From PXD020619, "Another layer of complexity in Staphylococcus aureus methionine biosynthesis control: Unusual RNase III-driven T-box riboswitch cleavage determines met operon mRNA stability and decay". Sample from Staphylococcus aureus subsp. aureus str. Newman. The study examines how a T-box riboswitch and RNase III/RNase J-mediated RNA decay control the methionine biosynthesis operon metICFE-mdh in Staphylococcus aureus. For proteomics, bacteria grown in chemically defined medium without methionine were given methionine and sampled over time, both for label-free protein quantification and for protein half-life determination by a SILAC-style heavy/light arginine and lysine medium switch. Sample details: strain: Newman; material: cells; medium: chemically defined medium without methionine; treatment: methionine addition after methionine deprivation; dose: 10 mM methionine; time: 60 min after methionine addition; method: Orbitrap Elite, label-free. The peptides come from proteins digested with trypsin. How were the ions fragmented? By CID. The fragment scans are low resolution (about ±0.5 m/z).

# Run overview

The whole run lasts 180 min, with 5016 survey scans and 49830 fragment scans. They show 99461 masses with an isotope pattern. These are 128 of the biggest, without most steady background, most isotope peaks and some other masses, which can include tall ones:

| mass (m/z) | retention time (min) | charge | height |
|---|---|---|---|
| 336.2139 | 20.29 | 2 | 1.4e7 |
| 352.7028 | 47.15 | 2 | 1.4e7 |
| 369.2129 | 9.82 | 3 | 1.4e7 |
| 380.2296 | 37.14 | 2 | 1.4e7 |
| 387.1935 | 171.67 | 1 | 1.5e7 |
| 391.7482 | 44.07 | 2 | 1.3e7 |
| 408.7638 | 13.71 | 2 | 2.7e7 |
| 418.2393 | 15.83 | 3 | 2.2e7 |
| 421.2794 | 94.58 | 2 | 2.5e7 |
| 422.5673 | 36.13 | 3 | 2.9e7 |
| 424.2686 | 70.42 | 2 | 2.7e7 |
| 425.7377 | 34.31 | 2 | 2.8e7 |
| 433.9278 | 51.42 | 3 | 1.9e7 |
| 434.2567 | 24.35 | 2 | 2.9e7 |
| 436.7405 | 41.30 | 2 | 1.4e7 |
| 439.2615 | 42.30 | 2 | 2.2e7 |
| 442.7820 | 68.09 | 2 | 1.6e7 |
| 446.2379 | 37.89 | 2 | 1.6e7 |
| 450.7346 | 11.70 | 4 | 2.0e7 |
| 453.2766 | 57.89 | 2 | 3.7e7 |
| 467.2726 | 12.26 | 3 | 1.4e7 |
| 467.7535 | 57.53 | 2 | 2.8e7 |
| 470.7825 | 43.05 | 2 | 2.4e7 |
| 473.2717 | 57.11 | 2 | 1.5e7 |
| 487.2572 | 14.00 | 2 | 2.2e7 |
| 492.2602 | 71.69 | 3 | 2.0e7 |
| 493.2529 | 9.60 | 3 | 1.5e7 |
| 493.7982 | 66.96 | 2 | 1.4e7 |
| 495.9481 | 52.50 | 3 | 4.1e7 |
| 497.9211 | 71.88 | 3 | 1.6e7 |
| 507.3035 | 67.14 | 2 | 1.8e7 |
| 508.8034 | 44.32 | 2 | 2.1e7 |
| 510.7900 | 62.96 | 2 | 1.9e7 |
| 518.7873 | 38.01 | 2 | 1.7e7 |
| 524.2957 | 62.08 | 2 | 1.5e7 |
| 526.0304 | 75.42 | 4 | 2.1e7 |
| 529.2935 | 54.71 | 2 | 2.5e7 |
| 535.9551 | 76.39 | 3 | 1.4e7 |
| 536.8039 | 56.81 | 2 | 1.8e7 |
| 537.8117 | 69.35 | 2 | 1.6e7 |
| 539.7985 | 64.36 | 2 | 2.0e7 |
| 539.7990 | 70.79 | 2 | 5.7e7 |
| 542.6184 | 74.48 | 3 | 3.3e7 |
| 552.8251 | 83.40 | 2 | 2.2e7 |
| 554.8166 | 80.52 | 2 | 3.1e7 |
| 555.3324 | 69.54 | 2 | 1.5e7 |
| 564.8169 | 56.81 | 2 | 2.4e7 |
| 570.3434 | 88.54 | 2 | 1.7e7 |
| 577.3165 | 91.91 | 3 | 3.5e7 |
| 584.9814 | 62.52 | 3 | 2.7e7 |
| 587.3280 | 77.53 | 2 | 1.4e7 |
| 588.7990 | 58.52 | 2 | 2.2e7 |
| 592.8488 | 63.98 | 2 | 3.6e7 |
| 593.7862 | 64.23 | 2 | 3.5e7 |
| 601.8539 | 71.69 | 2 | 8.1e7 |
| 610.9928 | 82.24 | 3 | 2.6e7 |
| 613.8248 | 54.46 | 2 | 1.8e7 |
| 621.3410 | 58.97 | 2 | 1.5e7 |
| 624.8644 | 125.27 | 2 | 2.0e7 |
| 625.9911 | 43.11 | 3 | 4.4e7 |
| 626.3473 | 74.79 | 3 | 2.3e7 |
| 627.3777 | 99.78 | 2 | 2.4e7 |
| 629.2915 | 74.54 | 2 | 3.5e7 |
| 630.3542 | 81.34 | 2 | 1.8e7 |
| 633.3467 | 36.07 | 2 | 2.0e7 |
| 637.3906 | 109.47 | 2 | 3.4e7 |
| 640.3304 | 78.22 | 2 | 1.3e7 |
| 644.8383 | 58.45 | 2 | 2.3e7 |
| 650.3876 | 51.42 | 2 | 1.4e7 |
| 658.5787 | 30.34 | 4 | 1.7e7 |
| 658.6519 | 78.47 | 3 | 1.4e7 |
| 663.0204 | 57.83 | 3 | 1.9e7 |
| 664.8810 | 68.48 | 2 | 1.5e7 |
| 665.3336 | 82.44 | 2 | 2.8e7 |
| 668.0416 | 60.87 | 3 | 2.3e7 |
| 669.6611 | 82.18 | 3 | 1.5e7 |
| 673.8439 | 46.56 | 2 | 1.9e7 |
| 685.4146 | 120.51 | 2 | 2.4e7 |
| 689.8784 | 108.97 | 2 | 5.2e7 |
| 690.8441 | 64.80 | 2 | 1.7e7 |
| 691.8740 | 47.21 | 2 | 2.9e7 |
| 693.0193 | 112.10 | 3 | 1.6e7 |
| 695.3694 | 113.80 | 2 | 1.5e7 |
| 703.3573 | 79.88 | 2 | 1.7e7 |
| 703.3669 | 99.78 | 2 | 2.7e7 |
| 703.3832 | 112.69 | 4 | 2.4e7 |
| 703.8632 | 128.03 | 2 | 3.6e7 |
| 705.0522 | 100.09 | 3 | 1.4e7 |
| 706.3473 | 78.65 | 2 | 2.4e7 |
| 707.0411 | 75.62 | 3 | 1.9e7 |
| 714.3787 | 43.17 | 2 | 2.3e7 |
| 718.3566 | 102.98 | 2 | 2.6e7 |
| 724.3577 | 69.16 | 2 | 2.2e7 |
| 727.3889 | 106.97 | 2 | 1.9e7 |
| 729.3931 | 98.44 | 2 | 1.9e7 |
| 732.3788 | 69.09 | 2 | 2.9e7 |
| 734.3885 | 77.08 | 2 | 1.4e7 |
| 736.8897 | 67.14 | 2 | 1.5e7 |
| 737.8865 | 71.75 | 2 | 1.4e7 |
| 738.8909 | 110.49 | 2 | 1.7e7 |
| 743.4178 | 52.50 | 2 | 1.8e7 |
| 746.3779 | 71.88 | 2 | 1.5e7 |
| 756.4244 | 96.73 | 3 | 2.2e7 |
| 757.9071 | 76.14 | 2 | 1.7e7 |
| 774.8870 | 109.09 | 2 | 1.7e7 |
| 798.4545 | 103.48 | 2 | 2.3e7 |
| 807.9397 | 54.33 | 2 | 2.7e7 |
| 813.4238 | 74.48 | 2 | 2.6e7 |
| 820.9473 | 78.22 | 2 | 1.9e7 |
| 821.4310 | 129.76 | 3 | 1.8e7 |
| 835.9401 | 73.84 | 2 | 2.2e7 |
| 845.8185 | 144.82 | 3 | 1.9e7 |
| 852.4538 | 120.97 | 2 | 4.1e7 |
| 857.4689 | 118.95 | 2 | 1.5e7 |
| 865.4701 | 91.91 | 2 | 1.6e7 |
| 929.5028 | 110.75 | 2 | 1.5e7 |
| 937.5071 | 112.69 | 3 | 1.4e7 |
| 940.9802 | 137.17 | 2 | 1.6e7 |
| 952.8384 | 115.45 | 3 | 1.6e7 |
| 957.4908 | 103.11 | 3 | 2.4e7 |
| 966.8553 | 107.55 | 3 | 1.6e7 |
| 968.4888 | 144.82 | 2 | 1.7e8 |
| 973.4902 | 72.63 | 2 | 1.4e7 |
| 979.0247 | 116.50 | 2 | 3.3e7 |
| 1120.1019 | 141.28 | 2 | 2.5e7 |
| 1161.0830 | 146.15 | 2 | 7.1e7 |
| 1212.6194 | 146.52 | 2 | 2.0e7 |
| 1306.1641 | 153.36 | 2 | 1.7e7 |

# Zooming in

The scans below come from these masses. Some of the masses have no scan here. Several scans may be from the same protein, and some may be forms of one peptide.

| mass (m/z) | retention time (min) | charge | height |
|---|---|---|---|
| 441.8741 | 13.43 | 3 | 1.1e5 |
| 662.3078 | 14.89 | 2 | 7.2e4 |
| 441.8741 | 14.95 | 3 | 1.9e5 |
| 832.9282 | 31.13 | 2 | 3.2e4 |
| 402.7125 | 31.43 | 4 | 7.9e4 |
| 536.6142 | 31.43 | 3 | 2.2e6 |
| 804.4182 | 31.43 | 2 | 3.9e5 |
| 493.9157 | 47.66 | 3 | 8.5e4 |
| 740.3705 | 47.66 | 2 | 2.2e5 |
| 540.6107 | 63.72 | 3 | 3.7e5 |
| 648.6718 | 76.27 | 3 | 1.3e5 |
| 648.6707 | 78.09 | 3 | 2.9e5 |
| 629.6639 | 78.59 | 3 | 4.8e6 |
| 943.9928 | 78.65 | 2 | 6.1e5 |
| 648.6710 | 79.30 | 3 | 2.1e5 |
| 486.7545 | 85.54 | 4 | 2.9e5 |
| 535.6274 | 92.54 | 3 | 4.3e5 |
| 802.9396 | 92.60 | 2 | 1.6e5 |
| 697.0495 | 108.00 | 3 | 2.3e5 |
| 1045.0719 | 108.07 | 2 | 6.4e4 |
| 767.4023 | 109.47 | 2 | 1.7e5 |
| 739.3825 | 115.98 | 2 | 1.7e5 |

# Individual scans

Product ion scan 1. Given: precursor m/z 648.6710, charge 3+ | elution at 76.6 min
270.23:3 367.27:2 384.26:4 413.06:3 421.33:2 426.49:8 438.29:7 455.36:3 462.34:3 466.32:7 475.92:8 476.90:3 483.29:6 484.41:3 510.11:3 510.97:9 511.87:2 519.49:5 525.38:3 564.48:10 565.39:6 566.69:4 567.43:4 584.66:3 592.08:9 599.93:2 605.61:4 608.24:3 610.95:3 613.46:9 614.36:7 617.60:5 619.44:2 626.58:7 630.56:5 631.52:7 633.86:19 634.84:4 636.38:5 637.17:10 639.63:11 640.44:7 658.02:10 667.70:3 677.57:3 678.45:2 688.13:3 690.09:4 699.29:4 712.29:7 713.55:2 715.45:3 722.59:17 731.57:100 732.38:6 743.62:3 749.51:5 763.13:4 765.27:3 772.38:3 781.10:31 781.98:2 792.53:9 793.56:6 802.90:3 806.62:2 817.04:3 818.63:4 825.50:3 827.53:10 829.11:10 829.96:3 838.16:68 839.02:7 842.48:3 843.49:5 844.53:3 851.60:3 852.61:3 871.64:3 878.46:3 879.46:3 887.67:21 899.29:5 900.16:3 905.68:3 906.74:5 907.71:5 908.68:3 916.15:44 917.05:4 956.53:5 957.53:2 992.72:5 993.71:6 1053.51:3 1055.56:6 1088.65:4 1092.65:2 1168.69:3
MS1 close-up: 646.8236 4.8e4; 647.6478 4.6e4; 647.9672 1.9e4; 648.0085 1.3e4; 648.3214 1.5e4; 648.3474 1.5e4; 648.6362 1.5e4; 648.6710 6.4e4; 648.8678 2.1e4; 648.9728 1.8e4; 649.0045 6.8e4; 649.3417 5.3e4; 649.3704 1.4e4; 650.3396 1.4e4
Ions assigned: 731.57 y12^2, 838.16 y14^2, 916.15 y16^2, 781.10 y13^2, 887.67 y15^2, 722.59 y12-H2O^2, 564.48 y9^2, 658.02 y11^2, 829.11 y14-H2O^2, 592.08 y15^3, 613.46 b6-NH3, 483.29 b5, 384.26 b4, 825.50 y6, 270.23 b3
ID: LGVNVFSVSTDTH[Carbamidomethyl]FVHK [less likely]; alternatively LGVNVFSVSTDTHFVH[Carbamidomethyl]K [less likely]
Positional isomers that this scan does not fully resolve.
Protein: Alkyl hydroperoxide reductase C (ahpC, P0A0B5), if the peptide is right

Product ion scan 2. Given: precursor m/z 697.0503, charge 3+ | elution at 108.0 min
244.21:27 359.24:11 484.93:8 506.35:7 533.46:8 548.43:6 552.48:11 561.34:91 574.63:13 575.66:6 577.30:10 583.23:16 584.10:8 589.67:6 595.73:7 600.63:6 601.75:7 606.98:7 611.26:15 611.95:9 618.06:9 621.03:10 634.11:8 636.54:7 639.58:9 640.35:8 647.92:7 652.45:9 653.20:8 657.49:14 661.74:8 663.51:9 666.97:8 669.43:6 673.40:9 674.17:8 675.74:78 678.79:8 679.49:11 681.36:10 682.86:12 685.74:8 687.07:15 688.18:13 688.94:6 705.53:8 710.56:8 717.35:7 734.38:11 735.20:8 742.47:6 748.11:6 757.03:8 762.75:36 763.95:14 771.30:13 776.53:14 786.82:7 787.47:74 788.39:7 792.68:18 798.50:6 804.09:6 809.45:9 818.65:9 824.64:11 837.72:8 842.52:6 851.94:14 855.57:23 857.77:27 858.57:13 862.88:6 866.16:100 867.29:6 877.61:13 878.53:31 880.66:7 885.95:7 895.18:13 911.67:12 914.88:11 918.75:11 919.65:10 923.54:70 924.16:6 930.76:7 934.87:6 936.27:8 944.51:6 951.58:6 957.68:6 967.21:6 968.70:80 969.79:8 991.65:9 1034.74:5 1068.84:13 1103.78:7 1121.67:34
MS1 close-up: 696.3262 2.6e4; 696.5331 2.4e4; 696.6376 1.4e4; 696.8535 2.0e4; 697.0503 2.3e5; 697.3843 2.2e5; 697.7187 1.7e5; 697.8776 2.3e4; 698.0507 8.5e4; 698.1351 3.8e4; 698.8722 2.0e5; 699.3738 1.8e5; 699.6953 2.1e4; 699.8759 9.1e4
Ions assigned: 866.16 b15^2, 561.34 y10^2, 968.70 b8, 923.54 b16^2, 1121.67 y10, 244.21 y2, 855.57 b7, 792.68 b14^2, 657.49 b11^2, 776.53 y7, 877.61 y8, 359.24 y3, 577.30 y5, 618.06 y11^2, 705.53 y6, 757.03 b13^2, 969.79 b8 M+1, 484.93 b8^2, 533.46 b9^2, 506.35 y4, 606.98 b10^2, 742.47 b6
ID: [Carbamidomethyl]-SLINKEILPFTAQAFDPK [about even]; alternatively SLINK[Carbamidomethyl]EILPFTAQAFDPK [less likely]
Positional isomers that this scan does not fully resolve.
Protein: Alkyl hydroperoxide reductase C (ahpC, P0A0B5), if the peptide is right

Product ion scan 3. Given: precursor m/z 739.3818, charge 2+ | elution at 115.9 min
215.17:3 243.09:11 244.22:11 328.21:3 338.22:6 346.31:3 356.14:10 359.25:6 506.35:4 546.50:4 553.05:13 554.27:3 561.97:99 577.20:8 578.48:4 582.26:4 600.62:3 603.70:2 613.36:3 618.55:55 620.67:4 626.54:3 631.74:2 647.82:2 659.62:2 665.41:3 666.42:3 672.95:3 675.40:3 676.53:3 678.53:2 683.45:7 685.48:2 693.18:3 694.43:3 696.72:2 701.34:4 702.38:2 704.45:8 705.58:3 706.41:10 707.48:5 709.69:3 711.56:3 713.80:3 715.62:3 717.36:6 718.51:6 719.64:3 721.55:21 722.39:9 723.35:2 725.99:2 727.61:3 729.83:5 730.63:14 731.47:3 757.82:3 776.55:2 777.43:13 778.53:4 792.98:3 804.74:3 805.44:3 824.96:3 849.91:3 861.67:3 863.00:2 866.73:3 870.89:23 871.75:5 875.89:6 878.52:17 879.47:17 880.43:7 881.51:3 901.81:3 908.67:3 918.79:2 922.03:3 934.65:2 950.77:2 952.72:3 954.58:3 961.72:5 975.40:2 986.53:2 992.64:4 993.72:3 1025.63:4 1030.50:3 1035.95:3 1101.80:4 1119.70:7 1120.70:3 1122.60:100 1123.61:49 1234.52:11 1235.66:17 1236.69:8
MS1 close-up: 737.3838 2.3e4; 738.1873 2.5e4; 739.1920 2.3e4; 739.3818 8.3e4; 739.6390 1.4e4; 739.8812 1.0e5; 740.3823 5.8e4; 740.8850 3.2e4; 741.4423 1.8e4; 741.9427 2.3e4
Ions assigned: 1122.60 y10, 561.97 y10^2, 618.55 y11^2, 1123.61 y10 M+1, 878.52 y8, 1235.66 y11, 730.63 precursor-H2O^2, 777.43 y7, 553.05 y10-H2O^2, 1234.52 b11, 243.09 b2, 244.22 y2, 356.14 b3, 706.41 y6, 577.20 y5, 1236.69 y11 M+1, 1119.70 b10, 683.45 b6-H2O, 338.22 b3-H2O, 359.25 y3, 707.48 y6 M+1, 701.34 b6, 778.53 y7 M+1, 506.35 y4, 1025.63 y9, 215.17 a2, 954.58 b9-H2O, 328.21 a3, 1120.70 b10 M+1, 702.38 b6 M+1
ID: EILPFTAQ[Deamidated]AFDPK [almost certain]
Protein: Alkyl hydroperoxide reductase C (ahpC, P0A0B5)

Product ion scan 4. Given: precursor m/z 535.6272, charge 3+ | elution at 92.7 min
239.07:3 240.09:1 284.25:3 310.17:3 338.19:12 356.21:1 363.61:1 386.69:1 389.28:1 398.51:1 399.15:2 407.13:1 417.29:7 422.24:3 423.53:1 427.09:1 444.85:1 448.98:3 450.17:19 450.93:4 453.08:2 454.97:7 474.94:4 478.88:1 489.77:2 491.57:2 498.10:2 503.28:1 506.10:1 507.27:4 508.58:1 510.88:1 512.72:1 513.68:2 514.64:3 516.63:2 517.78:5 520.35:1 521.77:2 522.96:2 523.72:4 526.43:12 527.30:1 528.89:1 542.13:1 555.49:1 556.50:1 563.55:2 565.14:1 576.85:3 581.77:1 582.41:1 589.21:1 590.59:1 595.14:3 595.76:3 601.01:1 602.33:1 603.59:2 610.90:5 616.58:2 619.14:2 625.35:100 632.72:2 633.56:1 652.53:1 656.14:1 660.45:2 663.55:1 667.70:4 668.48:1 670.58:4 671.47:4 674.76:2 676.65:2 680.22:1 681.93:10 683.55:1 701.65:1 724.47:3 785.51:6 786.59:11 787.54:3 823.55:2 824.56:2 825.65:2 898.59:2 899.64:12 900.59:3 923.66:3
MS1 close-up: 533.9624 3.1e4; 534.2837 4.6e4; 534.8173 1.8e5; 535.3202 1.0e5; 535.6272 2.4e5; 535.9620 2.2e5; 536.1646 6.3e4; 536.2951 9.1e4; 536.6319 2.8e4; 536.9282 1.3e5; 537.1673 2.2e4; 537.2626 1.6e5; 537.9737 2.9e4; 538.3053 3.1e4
Ions assigned: 625.35 y11^2, 338.19 b3-H2O, 681.93 y12^2, 576.85 y10^2
ID: EILPFTAQAFDPKK [almost certain]
Protein: Alkyl hydroperoxide reductase C (ahpC, P0A0B5)

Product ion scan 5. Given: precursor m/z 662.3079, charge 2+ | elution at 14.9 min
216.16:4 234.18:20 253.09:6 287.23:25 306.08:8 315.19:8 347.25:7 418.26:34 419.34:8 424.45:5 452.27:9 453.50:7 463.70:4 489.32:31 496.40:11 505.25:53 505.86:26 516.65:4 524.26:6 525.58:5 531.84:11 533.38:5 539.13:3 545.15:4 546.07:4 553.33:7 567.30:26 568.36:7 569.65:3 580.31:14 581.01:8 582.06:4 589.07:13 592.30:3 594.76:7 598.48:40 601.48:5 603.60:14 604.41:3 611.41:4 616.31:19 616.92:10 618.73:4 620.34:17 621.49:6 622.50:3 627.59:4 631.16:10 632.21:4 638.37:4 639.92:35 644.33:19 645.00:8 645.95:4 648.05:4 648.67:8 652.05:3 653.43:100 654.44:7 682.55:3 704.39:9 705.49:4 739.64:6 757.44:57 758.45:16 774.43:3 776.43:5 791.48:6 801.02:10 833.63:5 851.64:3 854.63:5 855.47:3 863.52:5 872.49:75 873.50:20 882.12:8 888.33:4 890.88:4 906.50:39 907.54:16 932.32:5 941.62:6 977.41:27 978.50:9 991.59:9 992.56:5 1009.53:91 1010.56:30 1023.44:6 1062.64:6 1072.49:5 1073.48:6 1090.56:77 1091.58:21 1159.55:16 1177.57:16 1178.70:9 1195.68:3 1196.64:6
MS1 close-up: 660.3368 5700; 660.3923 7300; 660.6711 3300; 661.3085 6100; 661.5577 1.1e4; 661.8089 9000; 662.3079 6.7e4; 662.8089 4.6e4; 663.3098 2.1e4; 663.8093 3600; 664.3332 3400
Ions assigned: 653.43 precursor-H2O^2, 1009.53 y9, 1090.56 b9, 872.49 y8, 757.44 y7, 505.25 y9^2, 598.48 y10^2, 906.50 b7, 418.26 y4, 489.32 b8^2, 1010.56 y9 M+1, 977.41 b8, 567.30 b4, 287.23 a2, 1091.58 b9 M+1, 873.50 y8 M+1, 234.18 y2, 620.34 y6, 907.54 b7 M+1, 1177.57 b10, 758.45 y7 M+1, 1159.55 b10-H2O, 496.40 y9-H2O^2, 452.27 b3, 704.39 b5, 978.50 b8 M+1, 1178.70 b10 M+1, 991.59 y9-H2O, 419.34 y4 M+1, 315.19 b2, 568.36 b4 M+1, 347.25 y3, 621.49 y6 M+1, 791.48 b6, 533.38 y5, 1072.49 b9-H2O, 705.49 b5 M+1, 888.33 b7-H2O, 216.16 y2-H2O, 1195.68 y10
ID: [Carbamidomethyl]-AWHDHSDAISK [highly likely]
Protein: Alkyl hydroperoxide reductase C (ahpC, P0A0B5)

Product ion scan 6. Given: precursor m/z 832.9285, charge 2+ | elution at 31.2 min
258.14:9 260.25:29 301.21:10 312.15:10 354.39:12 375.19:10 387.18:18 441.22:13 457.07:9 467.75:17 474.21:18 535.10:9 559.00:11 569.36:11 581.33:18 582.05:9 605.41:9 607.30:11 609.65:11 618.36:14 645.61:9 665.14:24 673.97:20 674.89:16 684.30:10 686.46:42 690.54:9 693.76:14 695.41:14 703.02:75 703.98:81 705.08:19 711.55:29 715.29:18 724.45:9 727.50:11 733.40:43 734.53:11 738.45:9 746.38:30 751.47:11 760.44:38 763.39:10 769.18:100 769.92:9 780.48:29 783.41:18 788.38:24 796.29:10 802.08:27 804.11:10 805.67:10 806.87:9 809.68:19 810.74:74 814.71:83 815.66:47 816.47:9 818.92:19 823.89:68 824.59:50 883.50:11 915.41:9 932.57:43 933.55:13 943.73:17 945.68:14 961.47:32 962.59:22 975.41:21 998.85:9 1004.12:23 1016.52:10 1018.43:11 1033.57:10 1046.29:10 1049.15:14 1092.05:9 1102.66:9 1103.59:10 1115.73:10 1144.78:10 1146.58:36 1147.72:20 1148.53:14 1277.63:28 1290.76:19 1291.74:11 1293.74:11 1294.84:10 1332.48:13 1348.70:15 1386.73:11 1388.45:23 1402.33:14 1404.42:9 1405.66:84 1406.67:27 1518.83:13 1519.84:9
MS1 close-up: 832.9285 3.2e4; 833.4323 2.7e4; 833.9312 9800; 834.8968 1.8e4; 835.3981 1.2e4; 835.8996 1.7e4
Ions assigned: 769.18 y12^2, 1405.66 b11, 823.89 precursor-H2O^2, 932.57 b7, 733.40 y6, 1146.58 y9, 961.47 y8, 711.55 y11^2, 260.25 y2, 1406.67 b11 M+1, 962.59 y8 M+1, 1147.72 y9 M+1, 1290.76 b10, 1518.83 b12, 933.55 b7 M+1, 734.53 y6 M+1, 1291.74 b10 M+1, 1293.74 y10, 1294.84 y10 M+1, 1016.52 b8-NH3, 1033.57 b8, 375.19 y3, 915.41 b7-NH3, 1519.84 b12 M+1
ID: KDQFK[Carbamidomethyl]EVTQEDLK [more likely than not]
Protein: Alkyl hydroperoxide reductase C (ahpC, P0A0B5), if the peptide is right

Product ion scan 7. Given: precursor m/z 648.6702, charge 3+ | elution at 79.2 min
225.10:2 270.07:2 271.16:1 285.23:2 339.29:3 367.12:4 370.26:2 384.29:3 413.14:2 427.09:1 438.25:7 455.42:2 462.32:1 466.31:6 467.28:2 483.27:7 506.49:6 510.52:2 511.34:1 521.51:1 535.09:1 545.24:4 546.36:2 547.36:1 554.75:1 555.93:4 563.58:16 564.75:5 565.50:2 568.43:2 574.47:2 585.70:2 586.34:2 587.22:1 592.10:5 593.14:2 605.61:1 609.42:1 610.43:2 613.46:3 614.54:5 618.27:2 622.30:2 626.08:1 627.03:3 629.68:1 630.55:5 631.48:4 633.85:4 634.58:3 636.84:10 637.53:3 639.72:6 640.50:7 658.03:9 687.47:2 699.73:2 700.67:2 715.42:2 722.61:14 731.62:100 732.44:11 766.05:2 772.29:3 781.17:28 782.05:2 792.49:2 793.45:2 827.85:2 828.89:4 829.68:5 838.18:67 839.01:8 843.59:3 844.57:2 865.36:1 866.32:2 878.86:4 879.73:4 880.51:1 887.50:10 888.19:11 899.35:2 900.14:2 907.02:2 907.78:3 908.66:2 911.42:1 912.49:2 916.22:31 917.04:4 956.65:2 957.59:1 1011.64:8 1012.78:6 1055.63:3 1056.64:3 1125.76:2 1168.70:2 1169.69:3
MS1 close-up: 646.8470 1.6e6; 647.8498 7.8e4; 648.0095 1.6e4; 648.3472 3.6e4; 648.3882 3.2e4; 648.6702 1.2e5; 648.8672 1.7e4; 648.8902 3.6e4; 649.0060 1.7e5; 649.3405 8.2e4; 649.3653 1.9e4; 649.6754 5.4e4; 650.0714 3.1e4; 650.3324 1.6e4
Ions assigned: nothing assigned
ID: unidentified

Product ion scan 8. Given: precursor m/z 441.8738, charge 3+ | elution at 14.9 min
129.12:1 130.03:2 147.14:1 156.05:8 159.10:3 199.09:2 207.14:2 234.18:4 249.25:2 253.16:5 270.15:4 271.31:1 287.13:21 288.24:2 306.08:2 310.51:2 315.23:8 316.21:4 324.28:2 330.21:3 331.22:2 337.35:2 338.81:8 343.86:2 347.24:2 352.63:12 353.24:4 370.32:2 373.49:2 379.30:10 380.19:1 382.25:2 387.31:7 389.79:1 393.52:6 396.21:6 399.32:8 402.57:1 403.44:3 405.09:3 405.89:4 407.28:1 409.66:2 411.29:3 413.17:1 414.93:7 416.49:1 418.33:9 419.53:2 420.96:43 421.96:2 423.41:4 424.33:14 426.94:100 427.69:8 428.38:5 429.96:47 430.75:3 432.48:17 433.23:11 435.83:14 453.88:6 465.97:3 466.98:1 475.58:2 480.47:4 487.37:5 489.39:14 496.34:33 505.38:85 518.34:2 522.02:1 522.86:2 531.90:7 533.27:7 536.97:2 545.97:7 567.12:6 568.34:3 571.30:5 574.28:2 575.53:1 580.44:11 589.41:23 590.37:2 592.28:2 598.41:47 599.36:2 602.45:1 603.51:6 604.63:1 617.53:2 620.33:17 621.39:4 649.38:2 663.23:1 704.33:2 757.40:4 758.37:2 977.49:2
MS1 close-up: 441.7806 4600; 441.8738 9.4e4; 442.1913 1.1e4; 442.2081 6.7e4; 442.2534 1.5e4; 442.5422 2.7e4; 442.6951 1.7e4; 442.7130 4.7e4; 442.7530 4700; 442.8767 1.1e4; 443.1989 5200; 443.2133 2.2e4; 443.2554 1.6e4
Same neutral mass as scan 5, at another charge and at about the same time. Recurring here: scan 5's y2, y3, y4, y5, y6, y7, y9^2 and y10^2.
Ions assigned: 505.38 y9^2, 598.41 y10^2, 496.34 y9-H2O^2, 589.41 b10^2 or y10-H2O^2, 287.13 a2, 620.33 y6, 424.33 a3, 435.83 precursor-H2O^3, 489.39 b8^2, 352.63 b5^2, 580.44 b10-H2O^2, 379.30 y7^2, 418.33 y4, 399.32 y10^3, 427.69 y8-H2O^2, 315.23 b2, 545.97 b9^2, 533.27 y5, 453.88 b7^2, 396.21 b6^2, 757.40 y7, 234.18 y2, 621.39 y6 M+1, 159.10 imm. W, 419.53 y4 M+1, 704.33 b5, 347.24 y3, 758.37 y7 M+1, 977.49 b8
ID: [Carbamidomethyl]-AWHDHSDAISK [highly likely]
Protein: Alkyl hydroperoxide reductase C (ahpC, P0A0B5)

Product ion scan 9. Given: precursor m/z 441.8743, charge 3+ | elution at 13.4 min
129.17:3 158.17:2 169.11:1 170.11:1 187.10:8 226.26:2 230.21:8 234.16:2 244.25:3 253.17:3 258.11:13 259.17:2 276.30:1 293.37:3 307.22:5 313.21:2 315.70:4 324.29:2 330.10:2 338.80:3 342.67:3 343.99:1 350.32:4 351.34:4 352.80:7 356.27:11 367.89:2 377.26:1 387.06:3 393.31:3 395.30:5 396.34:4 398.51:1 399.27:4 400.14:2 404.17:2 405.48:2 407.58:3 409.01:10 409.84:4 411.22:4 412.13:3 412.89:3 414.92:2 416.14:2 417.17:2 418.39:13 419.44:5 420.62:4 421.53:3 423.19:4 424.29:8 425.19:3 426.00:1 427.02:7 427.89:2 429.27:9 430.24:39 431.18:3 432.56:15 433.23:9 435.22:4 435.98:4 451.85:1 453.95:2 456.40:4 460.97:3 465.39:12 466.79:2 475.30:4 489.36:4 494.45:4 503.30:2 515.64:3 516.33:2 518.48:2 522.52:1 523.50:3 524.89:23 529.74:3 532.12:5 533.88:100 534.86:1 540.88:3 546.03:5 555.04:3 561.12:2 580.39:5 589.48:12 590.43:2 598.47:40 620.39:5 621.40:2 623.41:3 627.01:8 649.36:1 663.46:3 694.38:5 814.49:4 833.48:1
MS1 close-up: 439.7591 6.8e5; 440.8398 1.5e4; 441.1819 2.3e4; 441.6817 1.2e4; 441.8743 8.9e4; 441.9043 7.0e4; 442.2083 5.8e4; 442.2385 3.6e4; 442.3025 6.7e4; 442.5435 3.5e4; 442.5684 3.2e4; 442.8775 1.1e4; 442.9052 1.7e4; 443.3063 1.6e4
Ions assigned: nothing assigned
ID: no peptide assigned

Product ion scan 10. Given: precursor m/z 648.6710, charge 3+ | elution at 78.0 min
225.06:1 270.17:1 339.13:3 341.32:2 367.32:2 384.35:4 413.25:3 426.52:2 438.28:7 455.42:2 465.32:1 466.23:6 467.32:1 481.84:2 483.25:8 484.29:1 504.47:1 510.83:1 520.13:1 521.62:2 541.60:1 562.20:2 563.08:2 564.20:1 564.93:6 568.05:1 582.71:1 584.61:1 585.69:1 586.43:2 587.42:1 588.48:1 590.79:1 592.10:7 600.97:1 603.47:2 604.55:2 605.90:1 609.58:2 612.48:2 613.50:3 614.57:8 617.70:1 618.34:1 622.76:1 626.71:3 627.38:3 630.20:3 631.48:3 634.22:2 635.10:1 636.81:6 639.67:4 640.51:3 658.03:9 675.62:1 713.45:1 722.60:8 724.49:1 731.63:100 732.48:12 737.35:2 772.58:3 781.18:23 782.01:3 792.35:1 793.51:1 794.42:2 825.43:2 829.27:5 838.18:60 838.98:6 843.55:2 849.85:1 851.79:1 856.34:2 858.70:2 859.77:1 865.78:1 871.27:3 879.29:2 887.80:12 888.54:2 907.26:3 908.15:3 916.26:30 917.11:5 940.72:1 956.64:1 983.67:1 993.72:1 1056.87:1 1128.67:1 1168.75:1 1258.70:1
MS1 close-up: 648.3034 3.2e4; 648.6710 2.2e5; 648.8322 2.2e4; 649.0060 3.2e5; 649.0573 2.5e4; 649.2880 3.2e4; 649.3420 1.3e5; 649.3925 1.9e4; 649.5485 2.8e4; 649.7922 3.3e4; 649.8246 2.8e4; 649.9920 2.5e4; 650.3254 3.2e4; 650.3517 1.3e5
Ions assigned: 731.63 y12^2, 838.18 y14^2, 916.26 y16^2, 781.18 y13^2, 887.80 y15^2, 658.03 y11^2, 483.25 b5, 614.57 y10^2, 564.93 y9^2, 466.23 b5-NH3, 384.35 b4, 630.20 b6, 413.25 y6^2, 484.29 b5 M+1, 467.32 b5-NH3 M+1
ID: LGVNVFSVSTDTHFVH[Carbamidomethyl]K [more likely than not]; alternatively LGVNVFSVSTDTHFVHK[Carbamidomethyl] [less likely]
Positional isomers that this scan does not fully resolve.
Protein: Alkyl hydroperoxide reductase C (ahpC, P0A0B5), if the peptide is right

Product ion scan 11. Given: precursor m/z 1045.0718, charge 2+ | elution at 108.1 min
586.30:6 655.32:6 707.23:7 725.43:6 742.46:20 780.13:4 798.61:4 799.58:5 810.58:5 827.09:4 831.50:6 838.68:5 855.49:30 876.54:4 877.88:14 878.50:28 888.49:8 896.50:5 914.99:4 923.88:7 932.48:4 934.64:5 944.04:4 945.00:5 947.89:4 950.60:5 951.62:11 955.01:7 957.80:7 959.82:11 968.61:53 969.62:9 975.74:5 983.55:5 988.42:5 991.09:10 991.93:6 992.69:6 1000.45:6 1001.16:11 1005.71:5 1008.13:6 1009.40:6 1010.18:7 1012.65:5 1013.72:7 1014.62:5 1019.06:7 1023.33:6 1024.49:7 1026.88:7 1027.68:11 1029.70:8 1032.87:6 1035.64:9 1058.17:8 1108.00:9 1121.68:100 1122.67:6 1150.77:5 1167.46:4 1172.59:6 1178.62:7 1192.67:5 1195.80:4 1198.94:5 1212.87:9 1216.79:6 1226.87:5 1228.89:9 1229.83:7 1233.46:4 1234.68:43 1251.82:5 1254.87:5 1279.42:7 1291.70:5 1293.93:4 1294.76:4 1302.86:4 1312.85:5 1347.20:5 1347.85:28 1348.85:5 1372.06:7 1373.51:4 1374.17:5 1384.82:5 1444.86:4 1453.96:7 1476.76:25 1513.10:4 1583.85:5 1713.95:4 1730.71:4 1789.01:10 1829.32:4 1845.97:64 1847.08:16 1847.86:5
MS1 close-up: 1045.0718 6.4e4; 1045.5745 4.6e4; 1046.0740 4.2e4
Ions assigned: nothing assigned
ID: not identified

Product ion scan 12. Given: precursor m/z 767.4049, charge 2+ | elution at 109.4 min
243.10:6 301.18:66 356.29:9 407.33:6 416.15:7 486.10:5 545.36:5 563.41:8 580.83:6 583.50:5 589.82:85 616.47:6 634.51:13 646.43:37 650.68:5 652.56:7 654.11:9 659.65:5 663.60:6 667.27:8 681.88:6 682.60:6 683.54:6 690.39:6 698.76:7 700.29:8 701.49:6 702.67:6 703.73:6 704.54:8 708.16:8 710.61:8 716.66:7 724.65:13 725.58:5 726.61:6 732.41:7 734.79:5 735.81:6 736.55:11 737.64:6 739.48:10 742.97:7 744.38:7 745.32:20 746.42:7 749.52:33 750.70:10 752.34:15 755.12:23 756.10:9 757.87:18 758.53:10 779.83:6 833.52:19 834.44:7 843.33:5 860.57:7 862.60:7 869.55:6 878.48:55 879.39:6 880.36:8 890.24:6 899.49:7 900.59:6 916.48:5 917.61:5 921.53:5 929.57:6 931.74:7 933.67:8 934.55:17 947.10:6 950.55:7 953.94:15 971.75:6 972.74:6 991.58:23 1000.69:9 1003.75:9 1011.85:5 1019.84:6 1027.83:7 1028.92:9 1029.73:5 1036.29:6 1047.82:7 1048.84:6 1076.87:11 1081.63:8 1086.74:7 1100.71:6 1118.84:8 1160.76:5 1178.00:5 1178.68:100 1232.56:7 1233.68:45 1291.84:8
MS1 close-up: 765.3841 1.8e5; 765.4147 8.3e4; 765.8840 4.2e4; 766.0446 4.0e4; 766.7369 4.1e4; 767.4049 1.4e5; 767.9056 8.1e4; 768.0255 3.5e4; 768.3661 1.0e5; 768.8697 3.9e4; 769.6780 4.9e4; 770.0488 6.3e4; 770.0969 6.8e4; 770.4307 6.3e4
Ions assigned: nothing assigned
ID: not identified

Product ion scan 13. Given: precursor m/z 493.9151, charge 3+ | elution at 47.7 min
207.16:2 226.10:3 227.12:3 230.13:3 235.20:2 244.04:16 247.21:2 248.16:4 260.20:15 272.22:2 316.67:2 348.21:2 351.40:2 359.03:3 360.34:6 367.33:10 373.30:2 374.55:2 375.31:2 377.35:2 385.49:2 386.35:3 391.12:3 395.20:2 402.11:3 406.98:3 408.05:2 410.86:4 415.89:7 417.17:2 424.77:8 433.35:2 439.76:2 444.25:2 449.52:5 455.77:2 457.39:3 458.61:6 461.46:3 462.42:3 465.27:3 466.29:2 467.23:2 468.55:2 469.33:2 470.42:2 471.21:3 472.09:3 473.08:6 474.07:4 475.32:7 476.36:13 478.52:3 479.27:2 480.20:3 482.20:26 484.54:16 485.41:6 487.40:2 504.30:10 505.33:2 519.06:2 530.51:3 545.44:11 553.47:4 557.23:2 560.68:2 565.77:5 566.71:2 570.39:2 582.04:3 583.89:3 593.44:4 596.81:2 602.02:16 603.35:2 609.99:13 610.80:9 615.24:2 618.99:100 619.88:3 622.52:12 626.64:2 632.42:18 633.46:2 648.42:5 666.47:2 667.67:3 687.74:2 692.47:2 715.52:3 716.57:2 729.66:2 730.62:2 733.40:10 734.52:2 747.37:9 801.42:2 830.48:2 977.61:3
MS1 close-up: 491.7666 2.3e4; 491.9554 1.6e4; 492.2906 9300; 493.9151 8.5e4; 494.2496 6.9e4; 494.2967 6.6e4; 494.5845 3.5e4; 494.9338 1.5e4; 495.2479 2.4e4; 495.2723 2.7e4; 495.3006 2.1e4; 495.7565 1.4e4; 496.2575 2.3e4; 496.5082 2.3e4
Ions assigned: 618.99 y10^2, 632.42 y5, 244.04 b2, 602.02 b10-H2O^2, 260.20 y2, 609.99 y10-H2O^2, 545.44 y9^2, 733.40 y6, 504.30 y4, 367.33 y6^2, 747.37 b6, 424.77 b7^2, 648.42 b5, 227.12 b2-NH3, 226.10 b2-H2O, 391.12 b3, 633.46 y5 M+1, 734.52 y6 M+1, 830.48 b7-H2O, 505.33 y4 M+1
ID: DQFKEVTQEDLK [almost certain]
Protein: Alkyl hydroperoxide reductase C (ahpC, P0A0B5)

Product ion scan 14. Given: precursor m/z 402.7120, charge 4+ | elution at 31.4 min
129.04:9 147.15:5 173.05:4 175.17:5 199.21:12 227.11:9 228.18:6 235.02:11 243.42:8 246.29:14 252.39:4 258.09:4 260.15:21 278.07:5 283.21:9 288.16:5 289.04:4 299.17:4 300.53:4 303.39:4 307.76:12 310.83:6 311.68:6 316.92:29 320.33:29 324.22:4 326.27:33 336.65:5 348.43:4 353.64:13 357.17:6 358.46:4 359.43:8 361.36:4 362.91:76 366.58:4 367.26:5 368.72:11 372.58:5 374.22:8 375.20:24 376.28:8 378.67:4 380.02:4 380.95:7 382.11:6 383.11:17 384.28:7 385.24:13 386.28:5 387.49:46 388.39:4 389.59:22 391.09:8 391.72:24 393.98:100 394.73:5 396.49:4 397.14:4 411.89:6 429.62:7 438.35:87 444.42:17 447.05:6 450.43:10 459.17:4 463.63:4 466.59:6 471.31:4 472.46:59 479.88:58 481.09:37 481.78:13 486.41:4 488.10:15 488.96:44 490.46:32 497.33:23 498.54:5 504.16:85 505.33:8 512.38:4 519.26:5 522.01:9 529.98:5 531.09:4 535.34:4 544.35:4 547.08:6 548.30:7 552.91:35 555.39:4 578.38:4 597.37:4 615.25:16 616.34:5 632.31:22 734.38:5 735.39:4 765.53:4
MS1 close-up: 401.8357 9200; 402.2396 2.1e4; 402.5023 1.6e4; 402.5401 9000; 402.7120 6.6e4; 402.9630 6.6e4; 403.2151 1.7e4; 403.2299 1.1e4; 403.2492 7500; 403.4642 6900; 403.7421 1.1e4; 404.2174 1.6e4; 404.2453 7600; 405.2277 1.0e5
Against scan 13, the neutral mass is about 128.10 Da heavier. Shared peaks include that scan's y2, y4 and y5. Moved by the same mass, divided by the ion's charge: scan 13's b3 to 519.26 (b4 here), b7^2 to 488.96 (b8^2 here).
Ions assigned: 438.35 b7^2, 504.16 y4, 479.88 b8-H2O^2, 488.96 b8^2, 552.91 b9^2, 326.27 b8^3, 316.92 y5^2, 375.20 y3, 632.31 y5, 260.15 y2, 615.25 y5-NH3, 450.43 b11^3, 129.04 y1-H2O, 227.11 b2-NH3, 505.33 y4 M+1, 376.28 y3 M+1, 519.26 b4, 616.34 y5-NH3 M+1, 147.15 y1
ID: KDQFKEVTQEDLK [almost certain]
Protein: Alkyl hydroperoxide reductase C (ahpC, P0A0B5)

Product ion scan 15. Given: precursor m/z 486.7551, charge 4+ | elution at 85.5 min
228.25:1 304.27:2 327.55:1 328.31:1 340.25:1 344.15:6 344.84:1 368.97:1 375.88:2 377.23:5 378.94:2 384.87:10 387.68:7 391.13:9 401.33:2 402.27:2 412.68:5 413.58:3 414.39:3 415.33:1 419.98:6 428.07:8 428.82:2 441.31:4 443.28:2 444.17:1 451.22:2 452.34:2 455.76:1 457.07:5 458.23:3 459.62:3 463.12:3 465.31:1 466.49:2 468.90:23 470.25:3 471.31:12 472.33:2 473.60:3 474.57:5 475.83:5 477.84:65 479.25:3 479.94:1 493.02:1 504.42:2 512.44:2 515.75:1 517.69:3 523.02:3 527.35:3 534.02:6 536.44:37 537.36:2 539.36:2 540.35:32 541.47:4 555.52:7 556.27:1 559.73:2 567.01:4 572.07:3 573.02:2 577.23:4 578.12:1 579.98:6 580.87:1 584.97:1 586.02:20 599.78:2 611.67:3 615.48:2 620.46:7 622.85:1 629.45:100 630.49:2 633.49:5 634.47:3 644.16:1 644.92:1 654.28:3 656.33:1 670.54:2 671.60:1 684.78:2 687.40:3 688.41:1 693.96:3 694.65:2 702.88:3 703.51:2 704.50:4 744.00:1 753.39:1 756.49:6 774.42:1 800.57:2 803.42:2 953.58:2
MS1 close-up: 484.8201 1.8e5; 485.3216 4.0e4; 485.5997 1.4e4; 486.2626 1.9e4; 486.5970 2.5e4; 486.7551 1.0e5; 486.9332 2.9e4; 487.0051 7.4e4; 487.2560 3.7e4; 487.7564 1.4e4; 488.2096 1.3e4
Ions assigned: 629.45 y11^2, 536.44 y9^2, 540.35 b5, 468.90 y12^3, 586.02 y10^2, 384.87 y6^2, 391.13 y10^3, 541.47 b5 M+1, 441.31 b4, 687.40 b6, 702.88 y12^2, 688.41 b6 M+1
ID: [Carbamidomethyl]-LGVNVFSVSTDTHFVHK [more likely than not]
Protein: Alkyl hydroperoxide reductase C (ahpC, P0A0B5), if the peptide is right

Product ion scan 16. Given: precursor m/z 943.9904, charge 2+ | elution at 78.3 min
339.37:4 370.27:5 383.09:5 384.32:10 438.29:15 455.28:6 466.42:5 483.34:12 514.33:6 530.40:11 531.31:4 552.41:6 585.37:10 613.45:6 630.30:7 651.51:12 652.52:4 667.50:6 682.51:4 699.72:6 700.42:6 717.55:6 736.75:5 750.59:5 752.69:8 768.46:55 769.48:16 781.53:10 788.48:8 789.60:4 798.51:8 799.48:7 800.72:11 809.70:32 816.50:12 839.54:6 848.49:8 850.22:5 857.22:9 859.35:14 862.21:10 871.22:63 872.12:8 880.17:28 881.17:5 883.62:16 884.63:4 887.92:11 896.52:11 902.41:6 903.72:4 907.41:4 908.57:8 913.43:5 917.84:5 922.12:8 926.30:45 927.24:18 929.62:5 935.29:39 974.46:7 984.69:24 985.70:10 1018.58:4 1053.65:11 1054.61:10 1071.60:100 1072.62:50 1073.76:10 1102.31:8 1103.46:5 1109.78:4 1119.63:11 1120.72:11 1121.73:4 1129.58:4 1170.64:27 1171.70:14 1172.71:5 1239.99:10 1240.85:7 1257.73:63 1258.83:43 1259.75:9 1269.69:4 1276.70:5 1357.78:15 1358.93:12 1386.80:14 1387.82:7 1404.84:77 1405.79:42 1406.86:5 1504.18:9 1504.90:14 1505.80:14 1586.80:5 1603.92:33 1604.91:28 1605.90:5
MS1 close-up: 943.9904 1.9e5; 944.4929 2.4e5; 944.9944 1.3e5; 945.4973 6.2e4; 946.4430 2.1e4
Ions assigned: 1071.60 y9, 1404.84 y12, 871.22 b16^2, 1257.73 y11, 768.46 y6, 1072.62 y9 M+1, 1258.83 y11 M+1, 1405.79 y12 M+1, 935.29 precursor-H2O^2, 1603.92 b15, 809.70 y14^2, 1604.91 b15 M+1, 1170.64 y10, 984.69 y8, 883.62 y7, 769.48 y6 M+1, 1357.78 b13, 1505.80 b14 M+1, 1504.90 b14, 859.35 y15^2, 1386.80 y12-H2O, 1171.70 y10 M+1, 483.34 b5, 1358.93 b13 M+1, 816.50 b8, 800.72 y14-H2O^2, 1053.65 y9-H2O, 1119.63 b11, 530.40 y4, 384.32 b4, 985.70 y8 M+1, 798.51 b8-H2O, 717.55 b7, 700.42 b7-NH3, 613.45 b6-NH3, 667.50 y5, 466.42 b5-NH3, 750.59 y6-H2O, 1586.80 b15-NH3, 531.31 y4 M+1, 884.63 y7 M+1, 903.72 b9
ID: LGVNVFSVSTDTHFVHK [almost certain]
Protein: Alkyl hydroperoxide reductase C (ahpC, P0A0B5)

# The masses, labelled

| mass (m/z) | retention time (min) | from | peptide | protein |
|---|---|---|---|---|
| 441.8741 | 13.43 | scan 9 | unknown | - |
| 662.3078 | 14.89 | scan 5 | [Carbamidomethyl]-AWHDHSDAISK | ahpC |
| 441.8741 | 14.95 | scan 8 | [Carbamidomethyl]-AWHDHSDAISK | ahpC |
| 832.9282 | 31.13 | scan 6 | KDQFK[Carbamidomethyl]EVTQEDLK (uncertain) | ahpC, if the peptide is right |
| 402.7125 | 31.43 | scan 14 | KDQFKEVTQEDLK | ahpC |
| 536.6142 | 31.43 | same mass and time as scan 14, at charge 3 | KDQFKEVTQEDLK | ahpC |
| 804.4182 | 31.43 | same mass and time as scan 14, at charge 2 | KDQFKEVTQEDLK | ahpC |
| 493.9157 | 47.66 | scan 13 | DQFKEVTQEDLK | ahpC |
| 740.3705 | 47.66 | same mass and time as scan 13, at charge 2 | DQFKEVTQEDLK | ahpC |
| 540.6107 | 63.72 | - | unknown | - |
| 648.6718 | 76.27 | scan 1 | LGVNVFSVSTDTH[Carbamidomethyl]FVHK (only a guess) | ahpC, if the peptide is right |
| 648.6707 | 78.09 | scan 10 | LGVNVFSVSTDTHFVH[Carbamidomethyl]K (uncertain) | ahpC, if the peptide is right |
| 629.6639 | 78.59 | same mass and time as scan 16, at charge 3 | LGVNVFSVSTDTHFVHK | ahpC |
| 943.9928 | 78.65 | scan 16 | LGVNVFSVSTDTHFVHK | ahpC |
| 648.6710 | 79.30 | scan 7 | unknown | - |
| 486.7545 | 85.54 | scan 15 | [Carbamidomethyl]-LGVNVFSVSTDTHFVHK (uncertain) | ahpC, if the peptide is right |
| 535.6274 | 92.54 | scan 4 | EILPFTAQAFDPKK | ahpC |
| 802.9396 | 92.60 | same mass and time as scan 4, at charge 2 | EILPFTAQAFDPKK | ahpC |
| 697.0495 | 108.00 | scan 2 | [Carbamidomethyl]-SLINKEILPFTAQAFDPK (uncertain) | ahpC, if the peptide is right |
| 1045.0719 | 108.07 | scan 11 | unknown | - |
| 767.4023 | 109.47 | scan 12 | unknown | - |
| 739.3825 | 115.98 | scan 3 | EILPFTAQ[Deamidated]AFDPK | ahpC |

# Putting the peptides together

- Scans 3, 4, 5, 8, 13, 14 and 16: 6 peptides of Alkyl hydroperoxide reductase C (ahpC, P0A0B5). These scans cover residues 7-32 and 66-93 of its 189 residues. Scans 1, 2, 6, 10 and 15 may belong here too.